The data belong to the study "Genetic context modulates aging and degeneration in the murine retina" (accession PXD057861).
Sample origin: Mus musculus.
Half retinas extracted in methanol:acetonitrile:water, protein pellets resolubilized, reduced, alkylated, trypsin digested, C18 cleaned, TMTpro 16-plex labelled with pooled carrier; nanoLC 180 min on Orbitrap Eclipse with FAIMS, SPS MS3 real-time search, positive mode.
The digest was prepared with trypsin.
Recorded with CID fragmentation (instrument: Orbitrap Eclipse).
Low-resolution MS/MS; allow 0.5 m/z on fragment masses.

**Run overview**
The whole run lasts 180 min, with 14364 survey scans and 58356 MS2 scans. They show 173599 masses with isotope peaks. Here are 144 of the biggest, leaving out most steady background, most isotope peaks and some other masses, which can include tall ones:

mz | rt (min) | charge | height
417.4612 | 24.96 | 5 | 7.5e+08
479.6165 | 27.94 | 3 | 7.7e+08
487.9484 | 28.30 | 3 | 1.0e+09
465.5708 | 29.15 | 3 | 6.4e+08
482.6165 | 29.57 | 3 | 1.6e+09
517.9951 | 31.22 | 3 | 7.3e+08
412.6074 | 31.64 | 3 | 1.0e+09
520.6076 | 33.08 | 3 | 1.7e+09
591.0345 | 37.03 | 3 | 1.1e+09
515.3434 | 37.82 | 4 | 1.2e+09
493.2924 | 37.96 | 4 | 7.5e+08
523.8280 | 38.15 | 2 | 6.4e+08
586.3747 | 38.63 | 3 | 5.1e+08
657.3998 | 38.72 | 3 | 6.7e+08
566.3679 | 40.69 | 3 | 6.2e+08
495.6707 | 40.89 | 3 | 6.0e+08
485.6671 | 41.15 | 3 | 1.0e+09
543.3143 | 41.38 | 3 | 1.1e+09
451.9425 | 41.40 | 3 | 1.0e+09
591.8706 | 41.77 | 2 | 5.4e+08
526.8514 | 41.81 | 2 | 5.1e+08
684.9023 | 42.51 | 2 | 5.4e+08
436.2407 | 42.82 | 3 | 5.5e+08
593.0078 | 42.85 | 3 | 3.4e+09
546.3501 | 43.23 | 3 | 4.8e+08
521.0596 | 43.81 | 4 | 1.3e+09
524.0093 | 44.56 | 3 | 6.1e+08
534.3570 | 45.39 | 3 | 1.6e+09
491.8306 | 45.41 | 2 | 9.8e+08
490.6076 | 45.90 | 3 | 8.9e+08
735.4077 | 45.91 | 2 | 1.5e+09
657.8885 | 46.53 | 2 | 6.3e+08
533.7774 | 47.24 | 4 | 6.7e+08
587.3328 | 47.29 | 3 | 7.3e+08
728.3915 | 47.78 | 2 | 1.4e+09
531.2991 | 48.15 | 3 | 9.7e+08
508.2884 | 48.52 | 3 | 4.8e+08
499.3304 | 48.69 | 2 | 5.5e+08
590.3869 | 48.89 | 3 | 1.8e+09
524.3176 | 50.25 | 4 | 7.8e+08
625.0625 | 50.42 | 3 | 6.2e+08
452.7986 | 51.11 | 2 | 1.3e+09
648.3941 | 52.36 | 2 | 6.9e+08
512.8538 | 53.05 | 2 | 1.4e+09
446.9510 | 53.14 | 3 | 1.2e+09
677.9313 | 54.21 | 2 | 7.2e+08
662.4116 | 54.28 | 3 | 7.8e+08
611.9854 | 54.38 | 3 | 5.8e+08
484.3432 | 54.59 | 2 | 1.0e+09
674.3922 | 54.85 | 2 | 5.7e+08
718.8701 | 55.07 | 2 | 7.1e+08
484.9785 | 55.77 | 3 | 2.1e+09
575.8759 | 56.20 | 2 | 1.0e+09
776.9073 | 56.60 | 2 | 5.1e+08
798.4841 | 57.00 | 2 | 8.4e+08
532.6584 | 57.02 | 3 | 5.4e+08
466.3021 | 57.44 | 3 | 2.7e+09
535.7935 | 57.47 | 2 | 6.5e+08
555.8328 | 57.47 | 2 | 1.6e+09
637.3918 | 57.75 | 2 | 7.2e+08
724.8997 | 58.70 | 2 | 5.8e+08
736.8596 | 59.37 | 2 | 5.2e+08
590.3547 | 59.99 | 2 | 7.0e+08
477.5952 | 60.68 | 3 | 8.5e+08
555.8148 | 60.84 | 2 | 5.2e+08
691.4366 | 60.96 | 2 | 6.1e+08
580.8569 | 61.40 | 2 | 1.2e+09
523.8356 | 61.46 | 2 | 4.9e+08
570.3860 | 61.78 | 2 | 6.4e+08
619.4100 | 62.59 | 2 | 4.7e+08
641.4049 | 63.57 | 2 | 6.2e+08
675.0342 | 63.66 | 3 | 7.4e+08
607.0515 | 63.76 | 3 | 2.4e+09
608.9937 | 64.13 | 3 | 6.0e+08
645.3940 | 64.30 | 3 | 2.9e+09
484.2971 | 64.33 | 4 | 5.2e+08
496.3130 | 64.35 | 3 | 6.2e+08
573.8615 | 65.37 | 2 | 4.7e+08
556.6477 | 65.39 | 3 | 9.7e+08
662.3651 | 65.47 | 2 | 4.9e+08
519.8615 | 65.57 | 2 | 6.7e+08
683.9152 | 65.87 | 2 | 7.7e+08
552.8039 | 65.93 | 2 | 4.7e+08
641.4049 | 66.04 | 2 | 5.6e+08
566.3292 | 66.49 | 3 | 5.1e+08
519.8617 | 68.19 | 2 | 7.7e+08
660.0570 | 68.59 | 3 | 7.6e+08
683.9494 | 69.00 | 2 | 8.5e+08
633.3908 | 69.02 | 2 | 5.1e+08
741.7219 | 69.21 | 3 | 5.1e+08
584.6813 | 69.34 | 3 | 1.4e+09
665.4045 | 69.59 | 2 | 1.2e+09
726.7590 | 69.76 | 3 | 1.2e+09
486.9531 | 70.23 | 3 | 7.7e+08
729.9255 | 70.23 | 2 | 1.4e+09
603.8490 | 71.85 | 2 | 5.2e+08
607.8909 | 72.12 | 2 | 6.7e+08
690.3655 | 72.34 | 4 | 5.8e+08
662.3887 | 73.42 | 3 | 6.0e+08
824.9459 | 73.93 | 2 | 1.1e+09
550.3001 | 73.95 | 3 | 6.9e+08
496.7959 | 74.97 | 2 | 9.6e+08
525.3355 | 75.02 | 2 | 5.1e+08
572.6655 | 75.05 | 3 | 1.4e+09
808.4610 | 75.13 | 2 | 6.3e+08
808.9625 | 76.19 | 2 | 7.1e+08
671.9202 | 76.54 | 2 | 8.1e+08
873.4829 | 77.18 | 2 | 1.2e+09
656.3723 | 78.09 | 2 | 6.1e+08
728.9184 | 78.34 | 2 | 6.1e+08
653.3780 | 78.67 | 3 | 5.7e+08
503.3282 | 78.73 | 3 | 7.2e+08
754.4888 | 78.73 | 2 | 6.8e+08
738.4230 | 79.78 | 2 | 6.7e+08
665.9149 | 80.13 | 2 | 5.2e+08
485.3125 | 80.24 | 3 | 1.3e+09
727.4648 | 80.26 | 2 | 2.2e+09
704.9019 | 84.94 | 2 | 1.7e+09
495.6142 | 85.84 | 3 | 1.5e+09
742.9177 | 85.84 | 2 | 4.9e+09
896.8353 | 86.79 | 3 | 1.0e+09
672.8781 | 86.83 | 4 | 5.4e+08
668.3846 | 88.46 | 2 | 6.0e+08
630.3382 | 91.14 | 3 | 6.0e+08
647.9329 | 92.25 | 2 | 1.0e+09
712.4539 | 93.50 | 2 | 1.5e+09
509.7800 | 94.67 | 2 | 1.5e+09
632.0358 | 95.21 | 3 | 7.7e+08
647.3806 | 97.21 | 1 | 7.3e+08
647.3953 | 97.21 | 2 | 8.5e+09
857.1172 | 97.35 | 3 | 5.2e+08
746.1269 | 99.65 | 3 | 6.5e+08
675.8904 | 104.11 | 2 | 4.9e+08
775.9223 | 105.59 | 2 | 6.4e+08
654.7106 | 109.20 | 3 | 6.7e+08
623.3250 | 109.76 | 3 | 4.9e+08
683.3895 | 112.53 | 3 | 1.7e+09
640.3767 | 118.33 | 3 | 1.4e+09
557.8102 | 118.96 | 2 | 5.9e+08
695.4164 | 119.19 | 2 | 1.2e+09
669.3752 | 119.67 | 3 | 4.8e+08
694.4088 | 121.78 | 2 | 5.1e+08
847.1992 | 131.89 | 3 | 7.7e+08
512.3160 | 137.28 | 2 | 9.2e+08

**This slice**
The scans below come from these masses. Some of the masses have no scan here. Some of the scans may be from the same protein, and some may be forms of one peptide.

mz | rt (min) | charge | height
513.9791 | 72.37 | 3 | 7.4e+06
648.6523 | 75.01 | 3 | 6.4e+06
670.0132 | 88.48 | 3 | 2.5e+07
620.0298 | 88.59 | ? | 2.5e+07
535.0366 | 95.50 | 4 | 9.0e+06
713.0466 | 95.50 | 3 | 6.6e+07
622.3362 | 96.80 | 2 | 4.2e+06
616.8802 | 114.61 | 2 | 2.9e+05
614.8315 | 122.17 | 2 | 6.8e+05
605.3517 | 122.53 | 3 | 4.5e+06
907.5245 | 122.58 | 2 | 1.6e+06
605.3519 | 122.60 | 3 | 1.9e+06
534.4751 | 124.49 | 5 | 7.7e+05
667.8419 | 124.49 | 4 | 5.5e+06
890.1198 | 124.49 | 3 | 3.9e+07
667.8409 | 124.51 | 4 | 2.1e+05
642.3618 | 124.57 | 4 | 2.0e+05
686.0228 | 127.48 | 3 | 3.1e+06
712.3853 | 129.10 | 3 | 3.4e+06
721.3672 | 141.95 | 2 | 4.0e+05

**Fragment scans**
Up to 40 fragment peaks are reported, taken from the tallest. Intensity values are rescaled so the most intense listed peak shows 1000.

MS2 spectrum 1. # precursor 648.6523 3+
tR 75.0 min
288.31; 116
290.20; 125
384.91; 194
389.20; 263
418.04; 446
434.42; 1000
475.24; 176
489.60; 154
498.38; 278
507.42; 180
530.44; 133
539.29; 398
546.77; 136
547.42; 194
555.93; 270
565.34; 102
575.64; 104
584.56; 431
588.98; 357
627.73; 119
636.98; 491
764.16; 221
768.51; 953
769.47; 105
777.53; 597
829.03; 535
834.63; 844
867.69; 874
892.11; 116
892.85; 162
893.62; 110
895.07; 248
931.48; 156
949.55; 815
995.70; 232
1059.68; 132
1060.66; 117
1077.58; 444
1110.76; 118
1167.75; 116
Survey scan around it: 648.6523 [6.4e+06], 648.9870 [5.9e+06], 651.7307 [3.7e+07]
Fragment assignments: 290.20 [y2]; 565.34 [y4]; 777.53 [y6]; 834.63 [y7]; 418.04 [y7^2+]; 949.55 [y8]; 475.24 [y8^2+]; 1077.58 [y9]; 539.29 [y9^2+]; 588.98 [y10^2+]; 507.42 [b2]; 768.51 [b4]; 384.91 [b4^2+]; 867.69 [b5]; 434.42 [b5^2+]; 995.70 [b6]; 498.38 [b6^2+]; 1110.76 [b7]; 555.93 [b7^2+]; 1167.75 [b8]; 584.56 [b8^2+]; 764.16 [b11^2+]; 931.48 [y8-H2O]; 530.44 [y9-H2O^2+]; 575.64 [b8-H2O^2+]; 769.47 [b4 13C]
Match: (tmtpro)-TTFNVQDGPDFQDR, high
Source protein: Thioredoxin, mitochondrial (Txn2, P97493)

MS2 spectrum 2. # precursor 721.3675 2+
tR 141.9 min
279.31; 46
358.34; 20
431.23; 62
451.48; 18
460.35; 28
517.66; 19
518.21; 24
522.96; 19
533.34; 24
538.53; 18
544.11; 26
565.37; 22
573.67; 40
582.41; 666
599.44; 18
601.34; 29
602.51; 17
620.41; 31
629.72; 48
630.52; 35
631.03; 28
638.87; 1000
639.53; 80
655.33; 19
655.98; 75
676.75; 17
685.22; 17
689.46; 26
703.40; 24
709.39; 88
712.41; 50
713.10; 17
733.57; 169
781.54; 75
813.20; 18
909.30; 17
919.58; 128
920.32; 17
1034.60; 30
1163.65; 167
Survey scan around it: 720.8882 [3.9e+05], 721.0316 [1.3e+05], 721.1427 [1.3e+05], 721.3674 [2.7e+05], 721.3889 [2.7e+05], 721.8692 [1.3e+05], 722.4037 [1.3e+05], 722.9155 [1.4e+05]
Fragment assignments: 279.31 [y2]; 709.39 [y5]; 533.34 [b2]; 620.41 [b3]; 733.57 [b4]; 919.58 [b5]; 1034.60 [b6]; 1163.65 [b7]; 712.41 [p-H2O^2+]
Match: (tmtpro)-NNSIWDELF, high
Source protein: Long-chain-fatty-acid--CoA ligase 6 (Acsl6, Q91WC3)

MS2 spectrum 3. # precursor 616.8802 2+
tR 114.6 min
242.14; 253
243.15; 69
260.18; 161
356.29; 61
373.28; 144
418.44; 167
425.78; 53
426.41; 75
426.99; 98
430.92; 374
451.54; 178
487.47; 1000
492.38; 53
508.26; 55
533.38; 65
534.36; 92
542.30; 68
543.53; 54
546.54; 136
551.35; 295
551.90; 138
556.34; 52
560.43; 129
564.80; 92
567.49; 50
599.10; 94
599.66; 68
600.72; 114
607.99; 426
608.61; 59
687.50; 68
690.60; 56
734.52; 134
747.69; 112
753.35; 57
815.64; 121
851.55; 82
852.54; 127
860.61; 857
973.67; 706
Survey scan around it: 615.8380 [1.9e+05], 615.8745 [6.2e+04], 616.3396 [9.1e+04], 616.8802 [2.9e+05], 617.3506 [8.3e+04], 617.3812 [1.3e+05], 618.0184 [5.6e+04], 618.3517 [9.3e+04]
Fragment assignments: 260.18 [y2]; 373.28 [y3]; 687.50 [y7]; 815.64 [y8]; 418.44 [b1]; 546.54 [b2]; 690.60 [b4]; 747.69 [b5]; 860.61 [b6]; 973.67 [b7]; 242.14 [y2-H2O]; 356.29 [y3-NH3]; 607.99 [p-H2O^2+]
Match: (tmtpro)-IQGSGILQL, high
Source protein: Rap1 GTPase-GDP dissociation stimulator 1 (Rap1gds1, E9Q912)

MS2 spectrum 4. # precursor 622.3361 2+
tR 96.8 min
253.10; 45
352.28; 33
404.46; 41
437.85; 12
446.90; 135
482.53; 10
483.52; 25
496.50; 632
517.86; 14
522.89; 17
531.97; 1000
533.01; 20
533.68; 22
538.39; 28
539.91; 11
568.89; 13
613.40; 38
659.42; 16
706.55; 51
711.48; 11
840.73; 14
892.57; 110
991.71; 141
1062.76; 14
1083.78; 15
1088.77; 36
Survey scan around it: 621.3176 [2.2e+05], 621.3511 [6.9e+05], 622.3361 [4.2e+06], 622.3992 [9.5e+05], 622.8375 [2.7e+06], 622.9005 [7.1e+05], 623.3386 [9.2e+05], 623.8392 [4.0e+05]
Fragment assignments: 253.10 [y2]; 352.28 [y3]; 538.39 [y4]; 404.46 [b1]; 706.55 [b5]; 892.57 [b6]; 991.71 [b7]; 1062.76 [b8]; 613.40 [p-H2O^2+]
Match: (tmtpro)-VSSGAWVAY, high
Source protein: Beta-crystallin A2 (Cryba2, Q9JJV1)

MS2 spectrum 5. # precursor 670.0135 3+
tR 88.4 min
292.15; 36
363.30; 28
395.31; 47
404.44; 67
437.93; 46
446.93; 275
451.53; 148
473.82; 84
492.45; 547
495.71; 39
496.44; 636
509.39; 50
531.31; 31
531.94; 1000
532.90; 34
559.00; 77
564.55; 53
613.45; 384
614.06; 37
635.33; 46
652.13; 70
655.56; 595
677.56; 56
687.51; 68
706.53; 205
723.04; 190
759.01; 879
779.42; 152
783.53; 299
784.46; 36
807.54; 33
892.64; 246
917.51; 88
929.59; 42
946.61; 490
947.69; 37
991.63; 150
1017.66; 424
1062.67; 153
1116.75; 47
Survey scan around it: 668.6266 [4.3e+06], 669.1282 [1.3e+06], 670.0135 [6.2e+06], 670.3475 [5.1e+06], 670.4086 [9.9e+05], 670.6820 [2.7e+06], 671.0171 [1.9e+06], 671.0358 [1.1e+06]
Relative to scan 4, this peptide measures about 764.36 Da heavier. Recurring here: scan 4's b1, b5, b6, b7 and b8. Moved by the same mass: scan 4's y2 to 1017.66 (y8 here), y3 to 1116.75 (y9 here).
Fragment assignments: 395.31 [y3]; 492.45 [y4]; 655.56 [y5]; 783.53 [y6]; 946.61 [y7]; 473.82 [y7^2+]; 1017.66 [y8]; 509.39 [y8^2+]; 1116.75 [y9]; 559.00 [y9^2+]; 652.13 [y10^2+]; 687.51 [y11^2+]; 404.44 [b1]; 706.53 [b5]; 892.64 [b6]; 446.93 [b6^2+]; 991.63 [b7]; 496.44 [b7^2+]; 1062.67 [b8]; 531.94 [b8^2+]; 613.45 [b9^2+]; 677.56 [b10^2+]; 759.01 [b11^2+]; 807.54 [b12^2+]; 917.51 [b14^2+]; 929.59 [y7-NH3]; 784.46 [y6 13C]; 947.69 [y7 13C]
Match: (tmtpro)-VSSGAWVAYQYPGYR, high
Source protein: Beta-crystallin A2 (Cryba2, Q9JJV1)

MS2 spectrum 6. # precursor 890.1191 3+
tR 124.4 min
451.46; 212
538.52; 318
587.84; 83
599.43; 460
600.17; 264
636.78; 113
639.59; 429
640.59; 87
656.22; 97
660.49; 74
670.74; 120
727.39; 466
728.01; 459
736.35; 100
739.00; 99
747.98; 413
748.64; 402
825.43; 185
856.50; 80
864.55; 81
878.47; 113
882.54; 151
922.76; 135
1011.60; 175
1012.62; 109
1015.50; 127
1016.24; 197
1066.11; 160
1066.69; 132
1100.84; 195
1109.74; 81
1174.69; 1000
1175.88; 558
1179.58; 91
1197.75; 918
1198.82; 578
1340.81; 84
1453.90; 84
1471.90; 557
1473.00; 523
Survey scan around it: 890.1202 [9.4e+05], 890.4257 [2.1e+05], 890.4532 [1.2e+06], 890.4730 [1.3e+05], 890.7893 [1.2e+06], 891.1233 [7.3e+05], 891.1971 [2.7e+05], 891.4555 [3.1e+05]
Fragment assignments: 451.46 [y1]; 538.52 [y2]; 639.59 [y3]; 825.43 [y4]; 882.54 [y5]; 1197.75 [y8]; 599.43 [y8^2+]; 656.22 [y9^2+]; 747.98 [y11^2+]; 1011.60 [b6]; 1174.69 [b7]; 1471.90 [b10]; 736.35 [b10^2+]; 922.76 [b14^2+]; 1015.50 [b15^2+]; 1066.11 [b16^2+]; 864.55 [y5-H2O]; 739.00 [y11-H2O^2+]; 1340.81 [b9-H2O]; 1453.90 [b10-H2O]; 727.39 [b10-H2O^2+]; 1100.84 [y7 or b17-H2O^2+]; 640.59 [y3 13C]; 1012.62 [b6 13C]; 1175.88 [b7 13C]; 1198.82 [y8 13C]; 1473.00 [b10 13C]
Match: (tmtpro)-FELSDDYPSLPSMGWTSK(tmtpro), high
Source protein: Beta-crystallin A2 (Cryba2, Q9JJV1)

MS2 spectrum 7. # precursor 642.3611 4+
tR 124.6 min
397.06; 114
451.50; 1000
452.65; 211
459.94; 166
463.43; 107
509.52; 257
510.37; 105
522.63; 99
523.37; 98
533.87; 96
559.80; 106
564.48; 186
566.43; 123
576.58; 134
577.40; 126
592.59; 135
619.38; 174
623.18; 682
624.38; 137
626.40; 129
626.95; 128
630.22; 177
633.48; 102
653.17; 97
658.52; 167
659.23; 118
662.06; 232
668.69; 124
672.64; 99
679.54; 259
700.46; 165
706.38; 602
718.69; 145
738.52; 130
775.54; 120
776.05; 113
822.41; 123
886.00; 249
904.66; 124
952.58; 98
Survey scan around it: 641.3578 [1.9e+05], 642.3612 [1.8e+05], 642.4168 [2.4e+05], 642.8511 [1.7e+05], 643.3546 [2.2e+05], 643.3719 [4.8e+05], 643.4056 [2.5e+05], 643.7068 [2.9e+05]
Fragment assignments: 451.50 [y1]; 564.48 [y2]; 679.54 [y3]; 397.06 [y4^2+]; 662.06 [y9^2+]; 718.69 [y10^2+]; 619.38 [b3]; 904.66 [b6]; 623.18 [b9^2+]; 658.52 [b10^2+]; 738.52 [b11^2+]; 775.54 [y11^2+ or y4-NH3]; 452.65 [y1 13C]
Match: (tmtpro)-QSVIGDINIAC(cam)PAMLDLK(tmtpro), high
Source protein: Acyl-CoA-binding domain-containing protein 7 (Acbd7, Q9D258)

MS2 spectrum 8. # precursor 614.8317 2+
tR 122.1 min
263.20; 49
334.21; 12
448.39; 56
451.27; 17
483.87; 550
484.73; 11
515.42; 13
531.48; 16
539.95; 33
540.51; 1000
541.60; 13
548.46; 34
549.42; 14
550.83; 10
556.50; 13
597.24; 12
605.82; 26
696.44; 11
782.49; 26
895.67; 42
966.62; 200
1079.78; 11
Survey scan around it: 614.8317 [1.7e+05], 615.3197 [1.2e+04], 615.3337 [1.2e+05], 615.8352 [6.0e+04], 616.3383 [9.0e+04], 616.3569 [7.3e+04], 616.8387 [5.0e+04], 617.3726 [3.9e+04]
Fragment assignments: 263.20 [y2]; 782.49 [b5]; 895.67 [b6]; 966.62 [b7]; 1079.78 [b8]; 605.82 [p-H2O^2+]
Match: (tmtpro)-GSFGELALM, fairly high
Source protein: cAMP-dependent protein kinase type II-alpha regulatory subunit (Prkar2a, P12367) (or a close relative)

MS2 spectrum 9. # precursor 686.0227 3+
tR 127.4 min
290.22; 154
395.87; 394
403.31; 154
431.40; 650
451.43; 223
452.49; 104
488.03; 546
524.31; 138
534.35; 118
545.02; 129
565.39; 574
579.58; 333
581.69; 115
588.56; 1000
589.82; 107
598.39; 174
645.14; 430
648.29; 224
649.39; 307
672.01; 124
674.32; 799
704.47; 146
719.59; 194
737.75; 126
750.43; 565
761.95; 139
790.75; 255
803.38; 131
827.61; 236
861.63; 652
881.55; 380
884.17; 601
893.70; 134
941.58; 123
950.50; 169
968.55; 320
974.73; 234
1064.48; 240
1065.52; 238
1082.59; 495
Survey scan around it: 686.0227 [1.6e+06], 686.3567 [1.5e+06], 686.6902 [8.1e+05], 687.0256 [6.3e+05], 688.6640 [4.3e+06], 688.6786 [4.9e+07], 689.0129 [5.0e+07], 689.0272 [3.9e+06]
Fragment assignments: 290.22 [y2]; 403.31 [y3]; 534.35 [y4]; 649.39 [y5]; 750.43 [y6]; 881.55 [y7]; 968.55 [y8]; 1082.59 [y9]; 598.39 [y10^2+]; 803.38 [y15^2+]; 565.39 [b2]; 719.59 [b4]; 861.63 [b6]; 974.73 [b7]; 488.03 [b7^2+]; 545.02 [b8^2+]; 588.56 [b9^2+]; 704.47 [b11^2+]; 761.95 [b12^2+]; 827.61 [b13^2+]; 884.17 [b14^2+]; 941.58 [b15^2+]; 950.50 [y8-H2O]; 579.58 [b9-H2O^2+]; 645.14 [b10-H2O^2+]
Match: (tmtpro)-FIPGAALNSMTDMLDR, high
Source protein: Isoleucine--tRNA ligase, mitochondrial (Iars2, Q8BIJ6)

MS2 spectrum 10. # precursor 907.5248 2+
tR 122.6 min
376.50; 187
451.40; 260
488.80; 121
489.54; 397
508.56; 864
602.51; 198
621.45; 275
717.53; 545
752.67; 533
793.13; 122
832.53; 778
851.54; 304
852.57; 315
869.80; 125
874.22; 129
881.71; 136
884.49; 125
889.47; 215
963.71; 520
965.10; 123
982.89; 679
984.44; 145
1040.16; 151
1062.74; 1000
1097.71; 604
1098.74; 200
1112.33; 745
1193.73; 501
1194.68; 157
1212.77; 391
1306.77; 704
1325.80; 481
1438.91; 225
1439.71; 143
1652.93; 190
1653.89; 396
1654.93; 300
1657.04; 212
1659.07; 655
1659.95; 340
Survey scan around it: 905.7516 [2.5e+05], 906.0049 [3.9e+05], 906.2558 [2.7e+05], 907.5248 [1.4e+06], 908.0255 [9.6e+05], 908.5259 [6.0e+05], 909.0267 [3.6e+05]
Fragment assignments: 451.40 [y1]; 508.56 [y2]; 621.45 [y3]; 752.67 [y4]; 851.54 [y5]; 1097.71 [y7]; 1212.77 [y8]; 1325.80 [y9]; 1438.91 [y10]; 376.50 [b1]; 489.54 [b2]; 602.51 [b3]; 717.53 [b4]; 832.53 [b5]; 963.71 [b6]; 1062.74 [b7]; 1193.73 [b8]; 1306.77 [b9]; 1098.74 [y7 13C]
Match: (tmtpro)-AILDDMVMLGK(tmtpro), high
Source protein: Long-chain-fatty-acid--CoA ligase 6 (Acsl6, Q91WC3)

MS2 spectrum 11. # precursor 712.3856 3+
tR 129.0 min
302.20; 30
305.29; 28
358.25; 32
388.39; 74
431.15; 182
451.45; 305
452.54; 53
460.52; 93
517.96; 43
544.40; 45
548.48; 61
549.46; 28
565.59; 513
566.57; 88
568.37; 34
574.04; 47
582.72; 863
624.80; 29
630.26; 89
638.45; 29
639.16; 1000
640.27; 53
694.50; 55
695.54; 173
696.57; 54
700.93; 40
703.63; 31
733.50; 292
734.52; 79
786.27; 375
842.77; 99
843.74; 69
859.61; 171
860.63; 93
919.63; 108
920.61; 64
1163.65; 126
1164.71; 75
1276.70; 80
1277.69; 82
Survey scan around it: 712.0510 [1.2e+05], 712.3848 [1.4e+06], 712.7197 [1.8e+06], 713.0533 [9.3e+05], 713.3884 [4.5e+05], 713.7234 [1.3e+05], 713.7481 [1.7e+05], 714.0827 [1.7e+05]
Relative to scan 2, this peptide measures about 693.41 Da heavier. Recurring here: scan 2's b4, b5 and b7.
Fragment assignments: 451.45 [y1]; 565.59 [y2]; 859.61 [y4]; 733.50 [b4]; 919.63 [b5]; 460.52 [b5^2+]; 517.96 [b6^2+]; 1163.65 [b7]; 582.72 [b7^2+]; 1276.70 [b8]; 639.16 [b8^2+]; 786.27 [b10^2+]; 842.77 [b11^2+]; 548.48 [y2-NH3]; 694.50 [y3-H2O]; 695.54 [y3-NH3]; 630.26 [b8-H2O^2+]; 703.63 [b9-H2O^2+]; 452.54 [y1 13C]; 549.46 [y2-NH3 13C]; 566.57 [y2 13C]; 696.57 [y3-NH3 13C]; 734.52 [b4 13C]; 860.63 [y4 13C]; 920.61 [b5 13C]; 1164.71 [b7 13C]
Match: (tmtpro)-NNSIWDELFFNK(tmtpro), high
Source protein: Long-chain-fatty-acid--CoA ligase 6 (Acsl6, Q91WC3)

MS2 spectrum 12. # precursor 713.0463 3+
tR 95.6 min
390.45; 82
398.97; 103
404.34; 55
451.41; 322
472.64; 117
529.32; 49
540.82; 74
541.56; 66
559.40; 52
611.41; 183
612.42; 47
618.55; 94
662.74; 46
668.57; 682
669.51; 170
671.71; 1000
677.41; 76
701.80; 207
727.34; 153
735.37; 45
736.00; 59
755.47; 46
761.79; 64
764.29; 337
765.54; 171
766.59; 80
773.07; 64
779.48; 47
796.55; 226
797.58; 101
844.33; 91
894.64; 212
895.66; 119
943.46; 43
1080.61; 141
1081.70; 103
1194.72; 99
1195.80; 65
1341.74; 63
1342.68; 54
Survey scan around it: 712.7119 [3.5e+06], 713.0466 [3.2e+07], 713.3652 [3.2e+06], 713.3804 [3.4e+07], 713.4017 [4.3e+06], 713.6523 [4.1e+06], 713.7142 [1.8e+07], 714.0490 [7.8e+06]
Fragment assignments: 451.41 [y1]; 611.41 [y2]; 668.57 [y3]; 796.55 [y4]; 398.97 [y4^2+]; 943.46 [y5]; 472.64 [y5^2+]; 529.32 [y6^2+]; 404.34 [b1]; 618.55 [b3]; 765.54 [b4]; 894.64 [b5]; 1080.61 [b7]; 540.82 [b7^2+]; 1194.72 [b8]; 1341.74 [b9]; 671.71 [b9^2+]; 735.37 [b10^2+]; 764.29 [b11^2+]; 844.33 [b12^2+]; 779.48 [y4-NH3]; 612.42 [y2 13C]; 669.51 [y3 13C]; 766.59 [b4 13C]; 797.58 [y4 13C]; 895.66 [b5 13C]; 1081.70 [b7 13C]; 1195.80 [b8 13C]; 1342.68 [b9 13C]
Match: (tmtpro)-VTLFEGENFQGC(cam)K(tmtpro), high
Source protein: Beta-crystallin A2 (Cryba2, Q9JJV1)

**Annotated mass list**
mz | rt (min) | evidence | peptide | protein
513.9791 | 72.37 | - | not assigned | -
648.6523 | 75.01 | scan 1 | (tmtpro)-TTFNVQDGPDFQDR | Txn2
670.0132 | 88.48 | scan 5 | (tmtpro)-VSSGAWVAYQYPGYR | Cryba2
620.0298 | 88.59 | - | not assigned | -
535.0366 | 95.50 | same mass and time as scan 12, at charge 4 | (tmtpro)-VTLFEGENFQGC(cam)K(tmtpro) | Cryba2
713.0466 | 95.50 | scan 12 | (tmtpro)-VTLFEGENFQGC(cam)K(tmtpro) | Cryba2
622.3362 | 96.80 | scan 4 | (tmtpro)-VSSGAWVAY | Cryba2
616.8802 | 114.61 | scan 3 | (tmtpro)-IQGSGILQL | Rap1gds1
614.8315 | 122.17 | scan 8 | (tmtpro)-GSFGELALM | Prkar2a (or a close relative)
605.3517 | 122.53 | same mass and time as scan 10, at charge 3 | (tmtpro)-AILDDMVMLGK(tmtpro) | Acsl6
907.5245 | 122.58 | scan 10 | (tmtpro)-AILDDMVMLGK(tmtpro) | Acsl6
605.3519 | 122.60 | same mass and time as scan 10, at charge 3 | (tmtpro)-AILDDMVMLGK(tmtpro) | Acsl6
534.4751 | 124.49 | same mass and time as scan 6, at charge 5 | (tmtpro)-FELSDDYPSLPSMGWTSK(tmtpro) | Cryba2
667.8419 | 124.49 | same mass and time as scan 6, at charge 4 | (tmtpro)-FELSDDYPSLPSMGWTSK(tmtpro) | Cryba2
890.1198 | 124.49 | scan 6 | (tmtpro)-FELSDDYPSLPSMGWTSK(tmtpro) | Cryba2
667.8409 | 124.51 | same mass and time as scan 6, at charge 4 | (tmtpro)-FELSDDYPSLPSMGWTSK(tmtpro) | Cryba2
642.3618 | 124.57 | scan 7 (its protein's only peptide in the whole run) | (tmtpro)-QSVIGDINIAC(cam)PAMLDLK(tmtpro) | Acbd7 (rests on one peptide)
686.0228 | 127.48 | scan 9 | (tmtpro)-FIPGAALNSMTDMLDR | Iars2
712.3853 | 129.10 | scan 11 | (tmtpro)-NNSIWDELFFNK(tmtpro) | Acsl6
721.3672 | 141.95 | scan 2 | (tmtpro)-NNSIWDELF | Acsl6

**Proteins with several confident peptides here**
- Scans 2, 10 and 11: 3 peptides of Long-chain-fatty-acid--CoA ligase 6 (Acsl6, Q91WC3). These scans cover residues 408-419 and 633-643 of its 697 residues.
- Scans 4, 5, 6 and 12: 4 peptides of Beta-crystallin A2 (Cryba2, Q9JJV1). These scans cover residues 108-138 and 145-159 of its 197 residues.